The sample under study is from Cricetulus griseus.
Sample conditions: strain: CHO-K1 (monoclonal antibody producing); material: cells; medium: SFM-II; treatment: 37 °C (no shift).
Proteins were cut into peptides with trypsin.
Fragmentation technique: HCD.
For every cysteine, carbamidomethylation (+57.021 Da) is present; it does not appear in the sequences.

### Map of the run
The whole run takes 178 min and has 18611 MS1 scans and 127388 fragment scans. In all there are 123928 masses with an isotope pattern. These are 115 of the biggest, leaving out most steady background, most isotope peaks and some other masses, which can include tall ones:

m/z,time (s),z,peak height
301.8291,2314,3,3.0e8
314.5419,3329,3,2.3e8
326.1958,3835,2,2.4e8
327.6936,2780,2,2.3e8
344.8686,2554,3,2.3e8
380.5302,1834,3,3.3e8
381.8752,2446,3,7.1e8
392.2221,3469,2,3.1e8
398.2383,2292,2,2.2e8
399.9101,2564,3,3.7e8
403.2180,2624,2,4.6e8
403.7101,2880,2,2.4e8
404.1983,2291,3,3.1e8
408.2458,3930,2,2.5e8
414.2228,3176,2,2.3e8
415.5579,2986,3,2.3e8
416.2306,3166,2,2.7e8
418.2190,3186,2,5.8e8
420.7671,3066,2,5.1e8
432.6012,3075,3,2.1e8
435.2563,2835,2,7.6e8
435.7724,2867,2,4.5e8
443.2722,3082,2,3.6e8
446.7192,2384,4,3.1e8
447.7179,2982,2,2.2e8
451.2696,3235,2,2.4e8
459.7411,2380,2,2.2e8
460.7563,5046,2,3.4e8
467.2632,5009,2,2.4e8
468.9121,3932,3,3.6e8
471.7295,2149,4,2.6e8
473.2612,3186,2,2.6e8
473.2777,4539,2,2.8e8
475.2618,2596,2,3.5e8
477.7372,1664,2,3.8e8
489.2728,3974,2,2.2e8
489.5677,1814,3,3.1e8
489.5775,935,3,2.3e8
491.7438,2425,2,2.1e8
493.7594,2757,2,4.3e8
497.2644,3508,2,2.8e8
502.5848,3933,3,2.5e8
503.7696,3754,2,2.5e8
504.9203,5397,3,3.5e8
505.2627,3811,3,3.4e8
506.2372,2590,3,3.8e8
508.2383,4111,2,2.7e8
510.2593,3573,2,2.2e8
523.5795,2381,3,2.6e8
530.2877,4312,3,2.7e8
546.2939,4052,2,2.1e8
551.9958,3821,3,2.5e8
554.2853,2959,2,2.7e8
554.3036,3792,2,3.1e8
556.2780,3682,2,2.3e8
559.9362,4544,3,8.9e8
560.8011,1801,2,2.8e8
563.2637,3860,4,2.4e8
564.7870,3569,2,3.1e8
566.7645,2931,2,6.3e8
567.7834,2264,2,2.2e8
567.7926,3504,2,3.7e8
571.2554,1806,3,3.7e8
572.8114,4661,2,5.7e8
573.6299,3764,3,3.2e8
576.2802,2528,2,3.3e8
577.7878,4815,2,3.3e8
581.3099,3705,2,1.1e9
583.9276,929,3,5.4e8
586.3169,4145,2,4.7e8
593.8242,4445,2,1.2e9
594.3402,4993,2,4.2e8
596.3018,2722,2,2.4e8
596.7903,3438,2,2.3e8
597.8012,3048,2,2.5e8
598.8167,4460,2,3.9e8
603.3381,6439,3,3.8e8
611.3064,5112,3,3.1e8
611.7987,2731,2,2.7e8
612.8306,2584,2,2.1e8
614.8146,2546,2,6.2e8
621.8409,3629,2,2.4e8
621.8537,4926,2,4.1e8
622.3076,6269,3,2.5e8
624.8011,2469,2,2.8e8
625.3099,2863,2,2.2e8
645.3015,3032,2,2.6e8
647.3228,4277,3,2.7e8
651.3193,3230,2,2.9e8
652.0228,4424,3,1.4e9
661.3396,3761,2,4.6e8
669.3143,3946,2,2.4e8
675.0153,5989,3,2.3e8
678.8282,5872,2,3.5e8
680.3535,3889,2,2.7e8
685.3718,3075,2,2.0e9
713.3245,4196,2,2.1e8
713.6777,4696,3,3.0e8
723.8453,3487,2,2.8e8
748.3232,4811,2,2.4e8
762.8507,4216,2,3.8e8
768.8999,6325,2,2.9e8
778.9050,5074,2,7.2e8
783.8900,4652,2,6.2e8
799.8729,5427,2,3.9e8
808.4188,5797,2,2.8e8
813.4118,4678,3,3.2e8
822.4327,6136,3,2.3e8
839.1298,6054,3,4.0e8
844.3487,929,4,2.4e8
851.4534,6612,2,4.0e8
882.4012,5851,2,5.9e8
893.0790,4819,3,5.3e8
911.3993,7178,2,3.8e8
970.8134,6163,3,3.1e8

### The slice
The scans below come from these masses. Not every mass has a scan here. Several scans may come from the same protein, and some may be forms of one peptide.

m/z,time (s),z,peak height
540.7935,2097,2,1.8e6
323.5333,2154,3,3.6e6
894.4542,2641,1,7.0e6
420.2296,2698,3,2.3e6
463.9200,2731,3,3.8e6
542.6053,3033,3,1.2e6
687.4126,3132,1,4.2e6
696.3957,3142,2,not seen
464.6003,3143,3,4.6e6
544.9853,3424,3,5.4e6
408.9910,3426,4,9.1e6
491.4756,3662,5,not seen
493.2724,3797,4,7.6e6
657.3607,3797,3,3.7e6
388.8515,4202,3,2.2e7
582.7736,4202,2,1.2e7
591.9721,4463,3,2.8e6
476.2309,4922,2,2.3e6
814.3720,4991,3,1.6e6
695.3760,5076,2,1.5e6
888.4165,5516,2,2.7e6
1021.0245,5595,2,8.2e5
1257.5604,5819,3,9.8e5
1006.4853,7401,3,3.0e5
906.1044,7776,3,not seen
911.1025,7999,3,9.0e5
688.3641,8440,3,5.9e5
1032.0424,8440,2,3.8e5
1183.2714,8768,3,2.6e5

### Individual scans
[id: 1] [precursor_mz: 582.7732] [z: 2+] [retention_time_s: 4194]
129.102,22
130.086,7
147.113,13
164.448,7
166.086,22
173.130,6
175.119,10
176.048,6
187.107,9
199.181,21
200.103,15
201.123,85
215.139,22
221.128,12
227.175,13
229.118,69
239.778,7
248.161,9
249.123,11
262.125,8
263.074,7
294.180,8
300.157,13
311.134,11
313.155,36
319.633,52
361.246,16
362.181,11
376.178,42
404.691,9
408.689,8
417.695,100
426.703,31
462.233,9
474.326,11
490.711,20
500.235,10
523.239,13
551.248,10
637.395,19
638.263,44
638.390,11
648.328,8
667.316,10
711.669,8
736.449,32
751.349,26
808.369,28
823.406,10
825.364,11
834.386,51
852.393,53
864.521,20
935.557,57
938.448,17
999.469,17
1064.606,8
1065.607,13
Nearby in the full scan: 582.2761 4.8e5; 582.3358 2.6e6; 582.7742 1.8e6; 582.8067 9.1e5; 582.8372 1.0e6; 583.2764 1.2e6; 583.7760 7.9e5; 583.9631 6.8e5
Identified fragments: 166.086 y1 +F, 313.155 y2 +F, 523.239 b4, 262.125 b4^2, 638.263 b5 +D, 319.633 b5^2, 751.349 b6 +L, 376.178 b6^2, 852.393 b7 +T, 426.703 b7^2, 999.469 b8 +F, 500.235 b8^2, 834.386 b7-18, 417.695 b7-18^2, 215.139 int LT, 221.128 int TF-28, 249.123 int TF
What it could be:
#1 NRHDDLTFF 99%
Probable second peptide in the scan: VEAQVYILTK/2 at m/z 582.34, with 147.113 y1, 229.118 b2, 248.161 y2, 300.157 b3, 361.246 y3, 474.326 y4, 637.395 y5, 864.521 y7, 935.557 y8, 1064.606 y9

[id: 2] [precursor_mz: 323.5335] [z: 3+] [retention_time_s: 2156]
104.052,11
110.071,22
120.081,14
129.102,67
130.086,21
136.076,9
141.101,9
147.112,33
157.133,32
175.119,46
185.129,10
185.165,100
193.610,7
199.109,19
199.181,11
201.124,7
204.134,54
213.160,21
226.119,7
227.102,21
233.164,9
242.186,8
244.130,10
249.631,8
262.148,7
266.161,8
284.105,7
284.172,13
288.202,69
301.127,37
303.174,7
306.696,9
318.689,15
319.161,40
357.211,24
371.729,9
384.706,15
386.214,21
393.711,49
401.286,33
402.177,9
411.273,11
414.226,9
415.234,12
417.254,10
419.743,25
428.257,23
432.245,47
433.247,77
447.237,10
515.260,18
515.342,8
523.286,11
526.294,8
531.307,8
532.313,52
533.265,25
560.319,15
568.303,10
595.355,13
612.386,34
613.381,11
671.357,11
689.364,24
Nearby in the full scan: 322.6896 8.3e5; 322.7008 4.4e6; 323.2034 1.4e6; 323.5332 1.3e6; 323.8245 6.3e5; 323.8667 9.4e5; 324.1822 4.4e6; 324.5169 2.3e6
Identified fragments: 175.119 y1 +R, 288.202 y2 +I, 401.286 y3 +I, 612.386 y5 +PN, 306.696 y5^2, 428.257 y7^2 +KD, 242.186 b2 +LK, 357.211 b3 +D, 568.303 b5 +PN, 595.355 y5-17, 419.743 y7-17^2
What it could be:
#1 LKDPNIIR 99%

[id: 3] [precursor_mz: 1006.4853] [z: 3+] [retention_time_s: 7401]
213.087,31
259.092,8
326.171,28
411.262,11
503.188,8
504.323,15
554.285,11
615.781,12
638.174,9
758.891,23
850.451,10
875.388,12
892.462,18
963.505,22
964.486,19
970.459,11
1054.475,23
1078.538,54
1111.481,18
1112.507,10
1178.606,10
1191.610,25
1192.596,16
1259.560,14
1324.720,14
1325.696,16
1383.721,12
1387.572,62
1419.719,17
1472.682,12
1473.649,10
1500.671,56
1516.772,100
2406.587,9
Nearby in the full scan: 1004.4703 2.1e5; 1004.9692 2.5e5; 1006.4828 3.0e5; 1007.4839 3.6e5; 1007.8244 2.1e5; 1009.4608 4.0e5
Identified fragments: 892.462 y7, 963.505 y8 +A, 1191.610 y10 +LD, 1419.719 y12 +DI, 1516.772 y13 +P, 758.891 y13^2, 1111.481 b9, 1500.671 b12 +FEI, 1472.682 a12, 213.087 int PD, 326.171 int IPD, 554.285 int PDILD
What it could be:
#1 ERQQYEGYGFEIPDILDANNLQTFR with an M+1 precursor 90%

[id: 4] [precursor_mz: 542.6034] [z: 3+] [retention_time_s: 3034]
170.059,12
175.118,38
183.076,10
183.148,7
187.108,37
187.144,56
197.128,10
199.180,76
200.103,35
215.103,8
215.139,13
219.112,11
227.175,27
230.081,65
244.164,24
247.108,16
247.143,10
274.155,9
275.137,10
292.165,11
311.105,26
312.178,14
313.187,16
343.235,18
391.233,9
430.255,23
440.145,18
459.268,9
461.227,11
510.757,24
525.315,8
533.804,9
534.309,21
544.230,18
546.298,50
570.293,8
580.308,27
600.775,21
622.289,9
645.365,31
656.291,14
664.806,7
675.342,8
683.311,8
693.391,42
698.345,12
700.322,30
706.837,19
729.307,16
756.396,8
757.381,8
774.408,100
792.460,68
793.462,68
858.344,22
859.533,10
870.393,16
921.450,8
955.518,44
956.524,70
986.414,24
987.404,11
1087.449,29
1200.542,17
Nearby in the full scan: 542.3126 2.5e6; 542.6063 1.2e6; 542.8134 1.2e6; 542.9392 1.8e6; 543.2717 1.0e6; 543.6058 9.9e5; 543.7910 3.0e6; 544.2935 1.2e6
Identified fragments: 175.118 y1 +R, 312.178 y2 +H, 729.307 y5 +CQE, 858.344 y6 +E, 986.414 y7 +Q, 1087.449 y8 +T, 544.230 y8^2, 1200.542 y9 +L, 600.775 y9^2, 664.806 y10^2 +Q, 700.322 y11^2 +A, 227.175 b2 +LL, 656.291 y10-17^2, 199.180 a2, 313.187 int LAQ
What it could be:
#1 LLAQLTQECQEHR 99%

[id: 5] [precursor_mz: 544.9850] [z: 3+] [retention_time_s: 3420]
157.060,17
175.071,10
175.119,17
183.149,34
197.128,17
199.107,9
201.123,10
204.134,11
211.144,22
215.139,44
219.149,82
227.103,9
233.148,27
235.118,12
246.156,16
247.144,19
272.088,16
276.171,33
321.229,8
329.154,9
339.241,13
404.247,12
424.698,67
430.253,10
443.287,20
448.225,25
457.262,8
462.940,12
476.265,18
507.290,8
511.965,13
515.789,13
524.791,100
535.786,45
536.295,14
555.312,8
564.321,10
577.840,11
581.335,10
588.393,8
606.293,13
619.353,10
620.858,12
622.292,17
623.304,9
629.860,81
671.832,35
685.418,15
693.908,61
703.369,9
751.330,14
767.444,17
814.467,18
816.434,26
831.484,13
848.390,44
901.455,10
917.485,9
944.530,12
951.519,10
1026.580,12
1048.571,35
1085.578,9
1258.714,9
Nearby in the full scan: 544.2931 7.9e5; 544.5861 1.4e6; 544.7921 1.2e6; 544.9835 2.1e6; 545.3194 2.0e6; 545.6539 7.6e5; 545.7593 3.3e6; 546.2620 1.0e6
Identified fragments: 233.148 y2 +TL, 443.287 y4 +PL, 685.418 y6 +NK, 814.467 y7 +E, 951.519 y8 +H, 476.265 y8^2, 1048.571 y9 +P, 524.791 y9^2, 581.335 y10^2 +L, 1258.714 y11 +P, 629.860 y11^2, 693.908 y12^2 +K, 462.940 y12^3, 767.444 y13^2 +F, 511.965 y13^3, 247.144 b2 +VF, 215.139 y2-18, 515.789 y9-18^2, 620.858 y11-18^2, 219.149 a2, 183.149 int PL-28, 211.144 int PL, 235.118 int PH, 276.171 int FK, 339.241 int KPL
What it could be:
#1 VFKPLPHENKPLTL 99%

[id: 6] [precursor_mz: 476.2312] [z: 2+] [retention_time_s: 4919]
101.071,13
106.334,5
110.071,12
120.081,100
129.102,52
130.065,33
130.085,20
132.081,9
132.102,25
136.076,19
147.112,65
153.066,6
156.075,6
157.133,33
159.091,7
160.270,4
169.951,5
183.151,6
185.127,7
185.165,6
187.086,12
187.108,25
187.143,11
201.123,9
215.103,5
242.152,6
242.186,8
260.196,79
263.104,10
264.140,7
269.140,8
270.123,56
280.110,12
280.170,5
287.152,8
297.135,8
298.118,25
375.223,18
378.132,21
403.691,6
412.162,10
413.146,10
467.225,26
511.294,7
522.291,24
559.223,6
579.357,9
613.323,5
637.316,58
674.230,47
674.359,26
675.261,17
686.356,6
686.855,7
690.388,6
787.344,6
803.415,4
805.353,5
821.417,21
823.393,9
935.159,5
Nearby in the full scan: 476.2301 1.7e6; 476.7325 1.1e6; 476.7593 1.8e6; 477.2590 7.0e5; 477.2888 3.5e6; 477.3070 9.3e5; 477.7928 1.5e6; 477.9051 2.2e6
Identified fragments: 147.112 y1 +K, 260.196 y2 +L, 375.223 y3 +D, 522.291 y4 +F, 637.316 y5 +D, 823.393 y6 +W, 805.353 b6, 129.102 y1-18, 130.085 y1-17, 242.186 y2-18, 403.691 y6-17^2, 297.135 b2-18, 298.118 b2-17, 412.162 b3-18, 413.146 b3-17, 559.223 b4-18, 787.344 b6-18, 101.071 a1, 287.152 a2, 467.225 precursor-18^2, 263.104 int DF, 378.132 int DFD, 120.081 imm F, 159.091 imm W
What it could be:
#1 QWDFDLK 99%

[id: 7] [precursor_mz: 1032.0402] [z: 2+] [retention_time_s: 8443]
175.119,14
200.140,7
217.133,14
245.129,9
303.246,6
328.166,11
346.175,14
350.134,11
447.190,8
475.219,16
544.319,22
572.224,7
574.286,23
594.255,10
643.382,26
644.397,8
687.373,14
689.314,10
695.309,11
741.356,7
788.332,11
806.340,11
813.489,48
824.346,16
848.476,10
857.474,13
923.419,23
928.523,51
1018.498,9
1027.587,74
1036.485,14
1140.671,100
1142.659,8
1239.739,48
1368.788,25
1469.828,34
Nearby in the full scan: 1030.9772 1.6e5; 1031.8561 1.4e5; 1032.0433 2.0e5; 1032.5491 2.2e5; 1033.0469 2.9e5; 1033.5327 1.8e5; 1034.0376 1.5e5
Identified fragments: 175.119 y1 +R, 544.319 y5, 643.382 y6 +V, 813.489 y8 +GI, 928.523 y9 +D, 1027.587 y10 +V, 1140.671 y11 +I, 1239.739 y12 +V, 1368.788 y13 +E, 1469.828 y14 +T, 857.474 y16^2 +PF, 350.134 b3 +SFD, 447.190 b4 +P, 594.255 b5 +F, 695.309 b6 +T, 824.346 b7 +E, 923.419 b8 +V, 1036.485 b9 +I, 848.476 y16-18^2, 806.340 b7-18, 1018.498 b9-18, 217.133 int PF-28, 245.129 int PF, 328.166 int PFT-18, 346.175 int PFT, 475.219 int PFTE, 574.286 int PFTEV, 687.373 int PFTEVI
What it could be:
#1 SFDPFTEVIVDGIVANALR 99%

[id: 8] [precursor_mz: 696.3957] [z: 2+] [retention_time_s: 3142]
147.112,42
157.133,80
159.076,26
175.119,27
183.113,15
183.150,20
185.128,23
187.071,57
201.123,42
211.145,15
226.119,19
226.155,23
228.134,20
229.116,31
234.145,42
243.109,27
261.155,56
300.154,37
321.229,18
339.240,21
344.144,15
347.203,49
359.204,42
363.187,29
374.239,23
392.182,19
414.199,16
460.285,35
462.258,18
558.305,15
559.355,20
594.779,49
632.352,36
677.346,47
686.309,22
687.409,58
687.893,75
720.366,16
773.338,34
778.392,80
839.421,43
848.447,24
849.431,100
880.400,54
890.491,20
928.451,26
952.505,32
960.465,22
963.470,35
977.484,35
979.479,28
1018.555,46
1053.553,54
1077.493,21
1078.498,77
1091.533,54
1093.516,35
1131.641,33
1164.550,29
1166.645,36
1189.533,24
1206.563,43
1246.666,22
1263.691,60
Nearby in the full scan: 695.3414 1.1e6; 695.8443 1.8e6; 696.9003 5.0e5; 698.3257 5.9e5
Identified fragments: 147.112 y1 +K, 261.155 y2 +N, 374.239 y3 +I, 839.421 y7, 952.505 y8 +L, 1053.553 y9 +T, 1166.645 y10 +L, 1263.691 y11 +P, 632.352 y11^2, 226.155 b2 +KP, 339.240 b3 +L, 890.491 b8, 1018.555 b9 +Q, 1131.641 b10 +I, 1246.666 y11-17, 321.229 b3-18, 687.893 precursor-17^2
What it could be:
#1 KPLTLSSYQINK 99%

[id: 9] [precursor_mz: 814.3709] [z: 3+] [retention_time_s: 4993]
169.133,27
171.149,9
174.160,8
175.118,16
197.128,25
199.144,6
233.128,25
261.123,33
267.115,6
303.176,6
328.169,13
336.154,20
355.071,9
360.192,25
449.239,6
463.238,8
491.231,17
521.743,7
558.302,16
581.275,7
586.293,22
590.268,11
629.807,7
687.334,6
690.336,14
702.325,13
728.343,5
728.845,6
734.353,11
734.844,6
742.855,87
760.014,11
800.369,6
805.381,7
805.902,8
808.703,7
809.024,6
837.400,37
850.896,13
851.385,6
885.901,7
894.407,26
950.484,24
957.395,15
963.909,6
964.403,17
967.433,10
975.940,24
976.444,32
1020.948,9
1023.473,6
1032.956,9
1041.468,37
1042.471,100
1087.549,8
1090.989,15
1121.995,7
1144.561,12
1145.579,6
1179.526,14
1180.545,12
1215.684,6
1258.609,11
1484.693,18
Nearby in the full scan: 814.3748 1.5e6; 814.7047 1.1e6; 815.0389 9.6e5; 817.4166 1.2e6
Identified fragments: none made
What it could be: no reliable match

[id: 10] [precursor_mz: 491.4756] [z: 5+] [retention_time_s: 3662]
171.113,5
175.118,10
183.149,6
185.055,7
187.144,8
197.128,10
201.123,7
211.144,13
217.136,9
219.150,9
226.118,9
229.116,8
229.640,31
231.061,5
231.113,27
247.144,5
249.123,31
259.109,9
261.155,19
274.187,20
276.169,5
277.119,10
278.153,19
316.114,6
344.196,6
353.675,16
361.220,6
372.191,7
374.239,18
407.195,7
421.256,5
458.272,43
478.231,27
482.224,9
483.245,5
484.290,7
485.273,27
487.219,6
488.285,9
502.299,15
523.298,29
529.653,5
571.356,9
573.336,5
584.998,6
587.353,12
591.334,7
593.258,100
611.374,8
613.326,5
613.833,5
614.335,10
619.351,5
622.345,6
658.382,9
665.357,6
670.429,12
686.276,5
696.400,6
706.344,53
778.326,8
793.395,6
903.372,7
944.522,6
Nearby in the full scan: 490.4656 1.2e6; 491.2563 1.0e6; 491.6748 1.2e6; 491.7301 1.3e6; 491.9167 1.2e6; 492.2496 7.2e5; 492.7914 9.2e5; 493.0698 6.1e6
Identified fragments: 261.155 y2 +NK, 374.239 y3 +I, 502.299 y4 +Q, 665.357 y5 +Y, 696.400 y12^2, 247.144 b2 +VF, 484.290 y4-18, 485.273 y4-17, 219.150 a2
What it could be:
#1 VFKPLPHENKPLTLSSYQINK 90%
Probable second peptide in the scan: EFIDAEMK/2 at m/z 491.73, with 277.119 b2, 278.153 y2, 407.195 y3, 478.231 y4, 593.258 y5, 706.344 y6

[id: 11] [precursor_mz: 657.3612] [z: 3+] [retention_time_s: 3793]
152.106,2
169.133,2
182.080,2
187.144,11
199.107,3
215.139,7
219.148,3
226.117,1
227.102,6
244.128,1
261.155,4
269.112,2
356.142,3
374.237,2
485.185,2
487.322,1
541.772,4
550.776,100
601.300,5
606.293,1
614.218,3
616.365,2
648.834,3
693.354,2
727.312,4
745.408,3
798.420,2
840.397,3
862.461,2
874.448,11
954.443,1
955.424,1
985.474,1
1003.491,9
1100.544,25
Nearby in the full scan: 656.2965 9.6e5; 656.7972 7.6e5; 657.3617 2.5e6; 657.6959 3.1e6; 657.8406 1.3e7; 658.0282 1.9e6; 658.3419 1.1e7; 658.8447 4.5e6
Compared with scan 5, the neutral mass is about 337.13 Da heavier. Shifted by that mass, divided by the ion's charge: that scan's y9^2 to 693.354 (y12^2 here), y11^2 to 798.420 (y14^2 here), y12^2 to 862.461 (y15^2 here).
Identified fragments: 182.080 y1 +Y, 269.112 y2 +S, 356.142 y3 +S, 693.354 y12^2, 798.420 y14^2 +PL, 862.461 y15^2 +K, 219.148 a2
What it could be:
#1 VFKPLPHENKPLTLSSY 90%

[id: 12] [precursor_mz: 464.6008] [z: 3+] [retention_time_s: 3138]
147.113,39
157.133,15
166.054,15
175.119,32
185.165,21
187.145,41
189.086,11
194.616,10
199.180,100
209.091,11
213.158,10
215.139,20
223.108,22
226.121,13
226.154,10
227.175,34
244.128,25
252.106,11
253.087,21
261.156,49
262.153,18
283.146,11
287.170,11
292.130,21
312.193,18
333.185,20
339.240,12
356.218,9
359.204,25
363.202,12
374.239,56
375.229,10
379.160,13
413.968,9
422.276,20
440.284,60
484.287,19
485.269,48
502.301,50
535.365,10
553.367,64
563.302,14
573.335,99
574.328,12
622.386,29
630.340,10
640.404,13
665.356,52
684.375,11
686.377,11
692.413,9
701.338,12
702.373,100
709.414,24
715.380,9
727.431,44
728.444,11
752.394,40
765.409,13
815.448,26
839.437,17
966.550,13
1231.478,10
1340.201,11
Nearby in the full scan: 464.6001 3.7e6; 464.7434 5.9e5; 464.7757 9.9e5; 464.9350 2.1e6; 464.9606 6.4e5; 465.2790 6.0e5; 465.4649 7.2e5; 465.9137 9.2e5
Same neutral mass as scan 8, at another charge and at about the same time. The peaks in common include scan 8's b2, b3, y1, y2, y3 and y7.
Identified fragments: 147.113 y1 +K, 261.156 y2 +N, 374.239 y3 +I, 502.301 y4 +Q, 665.356 y5 +Y, 333.185 y5^2, 752.394 y6 +S, 839.437 y7 +S, 226.154 b2 +KP, 339.240 b3 +L, 440.284 b4 +T, 553.367 b5 +L, 640.404 b6 +S, 727.431 b7 +S, 244.128 y2-17, 484.287 y4-18, 485.269 y4-17, 422.276 b4-18, 535.365 b5-18, 622.386 b6-18, 312.193 b6-17^2, 709.414 b7-18, 187.145 int LT-28, 215.139 int LT, 292.130 int YQ, 379.160 int SYQ
What it could be:
#1 KPLTLSSYQINK 99%

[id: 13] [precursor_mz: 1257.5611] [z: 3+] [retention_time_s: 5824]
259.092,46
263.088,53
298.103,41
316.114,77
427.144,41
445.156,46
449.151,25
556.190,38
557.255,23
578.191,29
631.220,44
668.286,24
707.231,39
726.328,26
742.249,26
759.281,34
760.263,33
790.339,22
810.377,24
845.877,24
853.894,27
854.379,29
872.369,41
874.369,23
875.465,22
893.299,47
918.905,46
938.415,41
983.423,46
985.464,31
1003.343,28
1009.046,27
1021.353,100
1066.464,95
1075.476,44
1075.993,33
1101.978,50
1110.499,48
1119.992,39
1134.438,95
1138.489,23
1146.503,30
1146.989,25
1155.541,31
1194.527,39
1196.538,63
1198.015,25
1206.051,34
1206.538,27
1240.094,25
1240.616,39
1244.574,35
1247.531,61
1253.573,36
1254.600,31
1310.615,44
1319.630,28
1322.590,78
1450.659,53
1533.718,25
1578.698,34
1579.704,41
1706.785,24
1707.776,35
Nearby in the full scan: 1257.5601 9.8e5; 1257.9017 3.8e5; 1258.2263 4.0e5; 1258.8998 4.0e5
Identified fragments: 263.088 y2 +ED, 449.151 y4 +GE, 578.191 y5 +E, 707.231 y6 +E, 893.299 y8 +GE, 1021.353 y9 +Q, 1134.438 y10 +L, 1247.531 y11 +L, 938.415 b8, 1066.464 b9 +Q, 1194.527 b10 +Q, 1322.590 b11 +Q, 1450.659 b12 +Q, 1578.698 b13 +Q, 1706.785 b14 +Q, 853.894 b14^2, 1003.343 y9-18, 1075.476 b18-17^2, 1110.499 b19-18^2, 1146.503 b20-17^2, 1196.538 b21-18^2, 1253.573 b22-17^2, 259.092 int EE, 298.103 int GEE-18, 316.114 int GEE, 445.156 int GEEE, 1579.704 b13+i, 1707.776 b14+i
What it could be:
#1 AACEQLHQQQQQQQEETTAATLLLQGEEEGEED with an M+1 precursor 40%
#2 AACEQLHQQQQQQ(deam)QEETTAATLLLQGEEEGEED 25%
#3 AACEQLHQQQQQQQ(deam)EETTAATLLLQGEEEGEED 15%
#4 AACEQLHQQQQQ(deam)QQEETTAATLLLQGEEEGEED 5%

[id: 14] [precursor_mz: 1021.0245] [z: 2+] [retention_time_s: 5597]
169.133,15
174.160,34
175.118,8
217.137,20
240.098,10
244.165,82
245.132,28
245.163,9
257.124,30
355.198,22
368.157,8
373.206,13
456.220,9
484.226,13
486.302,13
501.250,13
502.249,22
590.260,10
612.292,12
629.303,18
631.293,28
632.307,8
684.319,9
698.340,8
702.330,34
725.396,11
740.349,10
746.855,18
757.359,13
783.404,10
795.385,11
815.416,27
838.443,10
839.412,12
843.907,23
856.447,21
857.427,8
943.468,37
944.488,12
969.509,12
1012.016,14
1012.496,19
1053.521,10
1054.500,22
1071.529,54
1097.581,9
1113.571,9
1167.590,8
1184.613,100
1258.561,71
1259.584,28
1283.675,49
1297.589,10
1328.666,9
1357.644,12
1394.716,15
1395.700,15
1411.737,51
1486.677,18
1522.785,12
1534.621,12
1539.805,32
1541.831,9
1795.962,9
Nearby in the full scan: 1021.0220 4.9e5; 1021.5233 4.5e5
Identified fragments: 244.165 y2 +PK, 373.206 y3 +E, 502.249 y4 +E, 631.293 y5 +E, 702.330 y6 +A, 815.416 y7 +L, 943.468 y8 +Q, 1071.529 y9 +Q, 1184.613 y10 +L, 1283.675 y11 +V, 1411.737 y12 +Q, 1539.805 y13 +Q, 245.132 b2 +LM, 501.250 b5 +AGQ, 629.303 b6 +Q, 757.359 b7 +Q, 856.447 b8 +V, 969.509 b9 +L, 1097.581 b10 +Q, 355.198 y3-18, 684.319 y6-18, 1053.521 y9-18, 1054.500 y9-17, 1167.590 y10-17, 1394.716 y12-17, 1522.785 y13-17, 484.226 b5-17, 612.292 b6-17, 740.349 b7-17, 839.412 b8-17, 217.137 a2, 1012.016 precursor-17^2, 257.124 int QQ
What it could be:
#1 LMAGQQQVLQQLAEEEPK with an M+1 precursor 99%

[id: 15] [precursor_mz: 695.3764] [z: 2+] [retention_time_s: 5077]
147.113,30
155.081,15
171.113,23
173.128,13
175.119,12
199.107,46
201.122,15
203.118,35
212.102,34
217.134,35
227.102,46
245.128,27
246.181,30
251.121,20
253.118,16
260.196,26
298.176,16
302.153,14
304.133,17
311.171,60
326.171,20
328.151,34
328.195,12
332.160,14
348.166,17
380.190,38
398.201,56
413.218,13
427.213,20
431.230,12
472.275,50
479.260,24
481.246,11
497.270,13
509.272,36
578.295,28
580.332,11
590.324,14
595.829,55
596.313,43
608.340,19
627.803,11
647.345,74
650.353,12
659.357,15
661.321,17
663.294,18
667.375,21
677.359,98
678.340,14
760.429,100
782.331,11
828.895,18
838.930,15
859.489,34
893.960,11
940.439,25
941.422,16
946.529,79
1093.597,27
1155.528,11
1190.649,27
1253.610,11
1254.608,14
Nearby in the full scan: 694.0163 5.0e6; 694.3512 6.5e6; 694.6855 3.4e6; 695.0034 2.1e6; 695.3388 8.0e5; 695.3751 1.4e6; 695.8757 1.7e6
Identified fragments: 175.119 y1 +R, 590.324 y5, 647.345 y6 +G, 760.429 y7 +I, 859.489 y8 +V, 946.529 y9 +S, 1093.597 y10 +F, 1190.649 y11 +P, 595.829 y11^2, 332.160 int PFS, 431.230 int PFSV
What it could be:
#1 AGAPFSVIGNTISR 99%

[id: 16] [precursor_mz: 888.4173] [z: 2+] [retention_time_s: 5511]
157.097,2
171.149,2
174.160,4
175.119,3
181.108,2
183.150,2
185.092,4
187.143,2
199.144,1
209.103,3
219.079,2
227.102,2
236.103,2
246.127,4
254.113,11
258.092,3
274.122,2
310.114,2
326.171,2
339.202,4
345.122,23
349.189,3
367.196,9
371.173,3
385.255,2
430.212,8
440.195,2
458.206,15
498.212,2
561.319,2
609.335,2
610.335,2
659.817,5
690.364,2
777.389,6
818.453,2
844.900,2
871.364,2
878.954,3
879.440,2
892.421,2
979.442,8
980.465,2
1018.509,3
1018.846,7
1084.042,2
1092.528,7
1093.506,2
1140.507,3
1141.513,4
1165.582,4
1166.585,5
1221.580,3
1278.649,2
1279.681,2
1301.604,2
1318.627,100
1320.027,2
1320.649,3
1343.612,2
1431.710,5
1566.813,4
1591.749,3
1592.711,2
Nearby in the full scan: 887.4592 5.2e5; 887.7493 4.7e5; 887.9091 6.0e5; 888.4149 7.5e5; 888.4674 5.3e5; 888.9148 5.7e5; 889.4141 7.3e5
Identified fragments: 175.119 y1 +R, 561.319 y4 +ICI, 690.364 y5 +E, 777.389 y6 +S, 892.421 y7 +D, 979.442 y8 +S, 1092.528 y9 +I, 1221.580 y10 +E, 1318.627 y11 +P, 659.817 y11^2, 1431.710 y12 +I, 1591.749 y13 +C, 844.900 y14^2 +P, 185.092 b2 +SP, 345.122 b3 +C, 458.206 b4 +I, 1301.604 y11-17, 440.195 b4-18, 157.097 a2, 430.212 a4, 227.102 int PE, 246.127 int CI-28, 258.092 int PC, 274.122 int CI, 371.173 int PCI
What it could be:
#1 SPCIPEISDSEICIR 99%

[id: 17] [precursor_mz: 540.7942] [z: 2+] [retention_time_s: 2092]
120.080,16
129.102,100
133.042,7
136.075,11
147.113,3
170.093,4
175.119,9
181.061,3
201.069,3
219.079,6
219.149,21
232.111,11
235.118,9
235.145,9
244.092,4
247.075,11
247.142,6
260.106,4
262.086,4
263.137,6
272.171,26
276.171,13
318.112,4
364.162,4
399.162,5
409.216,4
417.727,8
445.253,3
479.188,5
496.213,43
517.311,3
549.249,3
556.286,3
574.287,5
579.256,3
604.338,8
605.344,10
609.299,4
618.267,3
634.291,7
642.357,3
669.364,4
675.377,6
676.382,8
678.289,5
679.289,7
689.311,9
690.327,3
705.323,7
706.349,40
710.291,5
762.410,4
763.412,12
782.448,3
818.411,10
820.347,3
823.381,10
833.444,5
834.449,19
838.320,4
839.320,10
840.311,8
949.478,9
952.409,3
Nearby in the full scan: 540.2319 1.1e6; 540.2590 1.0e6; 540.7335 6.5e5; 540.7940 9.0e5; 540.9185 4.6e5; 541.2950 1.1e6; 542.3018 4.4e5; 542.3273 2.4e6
Relative to scan 5, the neutral mass is about 552.36 Da lighter. Recurring here: scan 5's b2. Shifted by that mass, divided by the ion's charge: scan 5's y8 to 399.162 (y3 here), y9 to 496.213 (y4 here), y11 to 706.349 (y6 here), y12^2 to 417.727 (y7^2 here).
Identified fragments: 399.162 y3 +HEN, 496.213 y4 +P, 609.299 y5 +L, 706.349 y6 +P, 834.449 y7 +K, 417.727 y7^2, 247.142 b2 +VF, 244.092 y2-18, 479.188 y4-17, 409.216 y7-17^2, 219.149 a2, 364.162 int PHE, 445.253 int PLPH, 120.080 imm F
What it could be:
#1 VFKPLPHEN 99%

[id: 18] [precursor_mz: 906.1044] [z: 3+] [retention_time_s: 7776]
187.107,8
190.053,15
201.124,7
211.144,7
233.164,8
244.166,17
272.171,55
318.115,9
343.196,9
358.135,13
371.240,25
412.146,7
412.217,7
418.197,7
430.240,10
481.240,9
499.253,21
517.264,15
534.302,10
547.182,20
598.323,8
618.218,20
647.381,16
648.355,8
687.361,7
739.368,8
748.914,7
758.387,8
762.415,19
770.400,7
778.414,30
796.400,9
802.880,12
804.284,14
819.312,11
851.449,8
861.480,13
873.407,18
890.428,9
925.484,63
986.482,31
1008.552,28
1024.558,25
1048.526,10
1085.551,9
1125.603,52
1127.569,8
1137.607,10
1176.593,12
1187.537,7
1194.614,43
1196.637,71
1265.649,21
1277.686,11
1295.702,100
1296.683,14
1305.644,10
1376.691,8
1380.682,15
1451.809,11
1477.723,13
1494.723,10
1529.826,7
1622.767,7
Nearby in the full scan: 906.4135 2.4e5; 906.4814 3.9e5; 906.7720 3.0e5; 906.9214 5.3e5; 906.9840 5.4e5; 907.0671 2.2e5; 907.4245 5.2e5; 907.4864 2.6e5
Identified fragments: 430.240 y4, 758.387 y7 +DVN, 873.407 y8 +D, 986.482 y9 +L, 1085.551 y10 +V, 1295.702 y12 +PL, 648.355 y12^2, 1529.826 y14 +SF, 819.312 b7, 1187.537 b11, 1277.686 y12-18
What it could be:
#1 SEASEWEPTAVSFPLVLDDVNPSAR 90%
Probable second peptide in the scan: SSVSGVVATVFGATGFLGR/2 at m/z 906.49, with 418.197 b5, 517.264 b6, 1024.558 y10, 1125.603 y11, 1451.809 y15

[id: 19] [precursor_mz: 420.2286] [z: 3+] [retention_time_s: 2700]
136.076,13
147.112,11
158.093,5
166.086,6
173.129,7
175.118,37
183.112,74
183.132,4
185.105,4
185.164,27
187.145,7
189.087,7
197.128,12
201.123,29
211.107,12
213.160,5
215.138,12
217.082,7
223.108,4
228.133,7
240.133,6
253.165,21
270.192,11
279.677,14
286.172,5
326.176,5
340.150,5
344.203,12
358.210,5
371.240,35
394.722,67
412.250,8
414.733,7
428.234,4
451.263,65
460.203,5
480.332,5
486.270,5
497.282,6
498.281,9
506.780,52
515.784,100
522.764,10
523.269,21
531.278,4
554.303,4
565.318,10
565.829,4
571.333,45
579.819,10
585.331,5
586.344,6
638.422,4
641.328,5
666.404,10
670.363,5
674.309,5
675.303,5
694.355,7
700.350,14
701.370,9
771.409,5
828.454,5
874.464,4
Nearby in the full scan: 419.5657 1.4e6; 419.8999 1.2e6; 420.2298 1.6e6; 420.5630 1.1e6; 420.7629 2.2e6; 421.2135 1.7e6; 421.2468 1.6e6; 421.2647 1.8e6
Identified fragments: 175.118 y1 +R, 279.677 y4^2 +INR, 394.722 y6^2 +TE, 451.263 y7^2 +L, 515.784 y8^2 +E, 565.318 y9^2 +V, 158.093 y1-17, 428.234 y3-17, 670.363 y5-17, 771.409 y6-17, 506.780 y8-18^2, 211.107 b2-18, 340.150 b3-18, 201.123 a2, 187.145 int LT-28, 197.128 int LT-18, 215.138 int LT, 228.133 int IN
What it could be:
#1 EVELTEINRR 99%

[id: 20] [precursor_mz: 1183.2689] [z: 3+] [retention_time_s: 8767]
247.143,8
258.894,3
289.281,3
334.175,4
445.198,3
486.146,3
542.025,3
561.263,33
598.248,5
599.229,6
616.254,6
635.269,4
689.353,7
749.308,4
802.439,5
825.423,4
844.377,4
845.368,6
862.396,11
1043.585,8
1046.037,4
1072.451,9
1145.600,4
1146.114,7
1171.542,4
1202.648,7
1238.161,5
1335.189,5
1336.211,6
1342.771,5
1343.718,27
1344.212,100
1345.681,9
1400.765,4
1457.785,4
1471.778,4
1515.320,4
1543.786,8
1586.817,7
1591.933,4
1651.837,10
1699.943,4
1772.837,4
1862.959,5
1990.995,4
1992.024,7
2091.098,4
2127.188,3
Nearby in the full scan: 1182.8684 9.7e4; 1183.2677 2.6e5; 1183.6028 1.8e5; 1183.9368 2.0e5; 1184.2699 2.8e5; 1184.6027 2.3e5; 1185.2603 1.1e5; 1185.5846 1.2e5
Identified fragments: 561.263 y5, 689.353 y6 +K, 802.439 y7 +L, 1043.585 y9 +QI, 1342.771 y11 +WI, 1471.778 y12 +E, 1990.995 y16, 1145.600 y19^2 +SLV, 1343.718 y23^2, 247.143 b2 +FV, 334.175 b3 +S, 635.269 b6 +EGD, 749.308 b7 +N, 862.396 b8 +I, 1335.189 y23-17^2, 844.377 b8-18, 845.368 b8-17
What it could be:
#1 FVSEGDNIPDAISLVEYLNEWIQILKPSSDR 90%

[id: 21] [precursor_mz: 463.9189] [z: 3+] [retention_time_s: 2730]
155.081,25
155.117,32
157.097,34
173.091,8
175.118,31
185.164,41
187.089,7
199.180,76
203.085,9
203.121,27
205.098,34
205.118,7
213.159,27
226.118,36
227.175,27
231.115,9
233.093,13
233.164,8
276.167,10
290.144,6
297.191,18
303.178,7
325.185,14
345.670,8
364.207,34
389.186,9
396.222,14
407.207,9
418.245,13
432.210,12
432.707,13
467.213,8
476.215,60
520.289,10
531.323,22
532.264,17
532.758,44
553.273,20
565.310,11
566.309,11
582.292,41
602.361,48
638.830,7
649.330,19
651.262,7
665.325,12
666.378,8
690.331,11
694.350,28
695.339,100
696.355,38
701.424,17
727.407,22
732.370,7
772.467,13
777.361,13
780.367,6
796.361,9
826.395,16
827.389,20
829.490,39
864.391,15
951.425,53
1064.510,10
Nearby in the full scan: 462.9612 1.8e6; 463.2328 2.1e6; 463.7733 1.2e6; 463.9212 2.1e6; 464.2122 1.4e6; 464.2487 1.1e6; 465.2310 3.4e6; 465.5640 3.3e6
Identified fragments: 175.118 y1 +R, 303.178 y2 +Q, 553.273 y4 +SY, 690.331 y5 +H, 345.670 y5^2, 777.361 y6 +S, 389.186 y6^2, 864.391 y7 +S, 951.425 y8 +S, 476.215 y8^2, 1064.510 y9 +L, 532.758 y9^2, 582.292 y10^2 +V, 638.830 y11^2 +I, 227.175 b2 +II, 467.213 y8-18^2, 199.180 a2
What it could be:
#1 IIVLSSSHSYQR 99%

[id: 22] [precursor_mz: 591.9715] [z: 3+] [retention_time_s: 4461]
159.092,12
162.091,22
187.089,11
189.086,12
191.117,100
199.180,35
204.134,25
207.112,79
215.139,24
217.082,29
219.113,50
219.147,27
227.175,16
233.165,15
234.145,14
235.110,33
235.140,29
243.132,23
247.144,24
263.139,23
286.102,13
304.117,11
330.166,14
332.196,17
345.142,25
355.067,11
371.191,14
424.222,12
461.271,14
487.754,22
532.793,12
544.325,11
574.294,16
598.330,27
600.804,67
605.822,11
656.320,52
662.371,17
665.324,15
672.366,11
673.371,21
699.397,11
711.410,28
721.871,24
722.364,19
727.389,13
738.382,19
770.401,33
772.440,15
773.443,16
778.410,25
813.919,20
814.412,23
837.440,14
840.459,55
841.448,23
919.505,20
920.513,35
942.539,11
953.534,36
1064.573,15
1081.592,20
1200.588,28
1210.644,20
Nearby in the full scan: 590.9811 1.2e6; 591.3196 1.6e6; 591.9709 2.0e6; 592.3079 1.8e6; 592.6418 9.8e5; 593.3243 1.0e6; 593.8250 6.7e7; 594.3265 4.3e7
Identified fragments: 461.271 y4, 598.330 y5 +H, 711.410 y6 +L, 840.459 y7 +E, 953.534 y8 +I, 1081.592 y9 +Q, 1210.644 y10 +E, 605.822 y10^2, 662.371 y11^2 +L, 770.401 y13^2 +SE, 813.919 y14^2 +S, 235.110 b2 +FS, 814.412 b14^2, 1064.573 y9-17, 532.793 y9-17^2, 207.112 a2, 330.166 int SEL, 371.191 int LEQ
What it could be:
#1 FSSELEQIELHNSIK 99%

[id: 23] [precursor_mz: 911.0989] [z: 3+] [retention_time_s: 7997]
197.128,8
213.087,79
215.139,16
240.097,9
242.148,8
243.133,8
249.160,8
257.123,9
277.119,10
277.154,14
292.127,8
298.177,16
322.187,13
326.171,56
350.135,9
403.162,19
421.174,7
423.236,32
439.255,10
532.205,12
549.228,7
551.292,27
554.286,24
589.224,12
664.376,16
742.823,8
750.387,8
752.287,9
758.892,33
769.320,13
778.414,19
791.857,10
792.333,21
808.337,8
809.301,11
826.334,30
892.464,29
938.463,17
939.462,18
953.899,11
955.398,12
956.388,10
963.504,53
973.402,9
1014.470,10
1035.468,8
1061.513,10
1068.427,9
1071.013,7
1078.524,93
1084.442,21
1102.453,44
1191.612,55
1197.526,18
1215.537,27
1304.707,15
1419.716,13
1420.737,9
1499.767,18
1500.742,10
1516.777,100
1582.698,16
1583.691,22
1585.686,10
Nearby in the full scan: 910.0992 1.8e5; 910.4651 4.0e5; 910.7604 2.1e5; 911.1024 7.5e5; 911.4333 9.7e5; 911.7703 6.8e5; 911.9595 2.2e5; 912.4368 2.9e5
Identified fragments: 322.187 y2 +FR, 423.236 y3 +T, 551.292 y4 +Q, 664.376 y5 +L, 778.414 y6 +N, 892.464 y7 +N, 963.504 y8 +A, 1078.524 y9 +D, 1191.612 y10 +L, 1304.707 y11 +I, 1419.716 y12 +D, 1516.777 y13 +P, 758.892 y13^2, 257.123 b2 +QQ, 549.228 b4 +YE, 769.320 b6 +GY, 826.334 b7 +G, 973.402 b8 +F, 1102.453 b9 +E, 1215.537 b10 +I, 1061.513 y9-17, 1499.767 y13-17, 750.387 y13-17^2, 240.097 b2-17, 403.162 b3-17, 532.205 b4-17, 589.224 b5-17, 752.287 b6-17, 808.337 b7-18, 809.301 b7-17, 955.398 b8-18, 956.388 b8-17, 1084.442 b9-18, 1197.526 b10-18, 213.087 int PD, 215.139 int EI-28, 242.148 int LQ, 243.133 int EI, 277.119 int FE, 292.127 int QY, 326.171 int IPD, 350.135 int YEG, 421.174 int QYE, 439.255 int IPDI, 554.286 int PDILD
What it could be:
#1 QQYEGYGFEIPDILDANNLQTFR 99%

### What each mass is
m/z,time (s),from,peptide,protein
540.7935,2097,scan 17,VFKPLPHEN,Cstb
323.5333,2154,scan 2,LKDPNIIR,Ddr2
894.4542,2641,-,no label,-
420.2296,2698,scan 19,EVELTEINRR,Plcb3
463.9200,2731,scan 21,IIVLSSSHSYQR,Psmg2
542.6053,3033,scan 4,LLAQLTQECQEHR,Plcb3
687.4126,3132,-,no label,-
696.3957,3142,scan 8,KPLTLSSYQINK,Cstb
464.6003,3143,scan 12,KPLTLSSYQINK,Cstb
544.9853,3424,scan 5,VFKPLPHENKPLTL,Cstb
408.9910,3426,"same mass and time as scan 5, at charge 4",VFKPLPHENKPLTL,Cstb
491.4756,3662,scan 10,VFKPLPHENKPLTLSSYQINK,Cstb
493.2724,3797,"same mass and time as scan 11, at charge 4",VFKPLPHENKPLTLSSY,Cstb
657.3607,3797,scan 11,VFKPLPHENKPLTLSSY,Cstb
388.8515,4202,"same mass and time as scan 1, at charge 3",NRHDDLTFF,Cstb
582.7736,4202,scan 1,NRHDDLTFF,Cstb
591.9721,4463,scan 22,FSSELEQIELHNSIK,Tma16
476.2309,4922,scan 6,QWDFDLK,Tma16
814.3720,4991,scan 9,no label,-
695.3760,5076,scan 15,AGAPFSVIGNTISR,Metap1d
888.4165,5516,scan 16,SPCIPEISDSEICIR,Psmg2
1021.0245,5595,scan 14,LMAGQQQVLQQLAEEEPK with an M+1 precursor,Plcb3
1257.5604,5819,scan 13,AACEQLHQQQQQQQEETTAATLLLQGEEEGEED with an M+1 precursor (modification uncertain),Purine rich element binding protein A (A0A8C2LFX2)
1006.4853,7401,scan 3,ERQQYEGYGFEIPDILDANNLQTFR with an M+1 precursor,Tma16
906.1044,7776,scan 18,SEASEWEPTAVSFPLVLDDVNPSAR,Ddr2
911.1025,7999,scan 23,QQYEGYGFEIPDILDANNLQTFR,Tma16
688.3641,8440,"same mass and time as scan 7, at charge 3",SFDPFTEVIVDGIVANALR,Plcb3
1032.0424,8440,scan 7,SFDPFTEVIVDGIVANALR,Plcb3
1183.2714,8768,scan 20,FVSEGDNIPDAISLVEYLNEWIQILKPSSDR,Psmg2

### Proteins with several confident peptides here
- Scans 1, 5, 8, 10, 11, 12 and 17: 6 peptides of Cystatin-B (Cstb, G3IKQ6). These scans cover residues 69-98 of its 98 residues.
- Scans 2 and 18: 2 peptides of Discoidin domain-containing receptor 2 (Ddr2, G3HQK4). These scans cover residues 308-332 and 632-639 of its 854 residues.
- Scans 3, 6, 22 and 23: 4 peptides of Translation machinery-associated protein 16 (Tma16, A0A061IN09). These scans cover residues 123-137 and 158-189 of its 258 residues.
- Scans 4, 7, 14 and 19: 4 peptides of 1-phosphatidylinositol 4,5-bisphosphate phosphodiesterase (Plcb3, A0A8C2MC97). These scans cover residues 711-729, 1117-1126 and 1149-1179 of its 1233 residues.
- Scans 16, 20 and 21: 3 peptides of Proteasome assembly chaperone 2 (Psmg2, A0A9J7JG55). These scans cover residues 118-129, 166-180 and 207-237 of its 263 residues.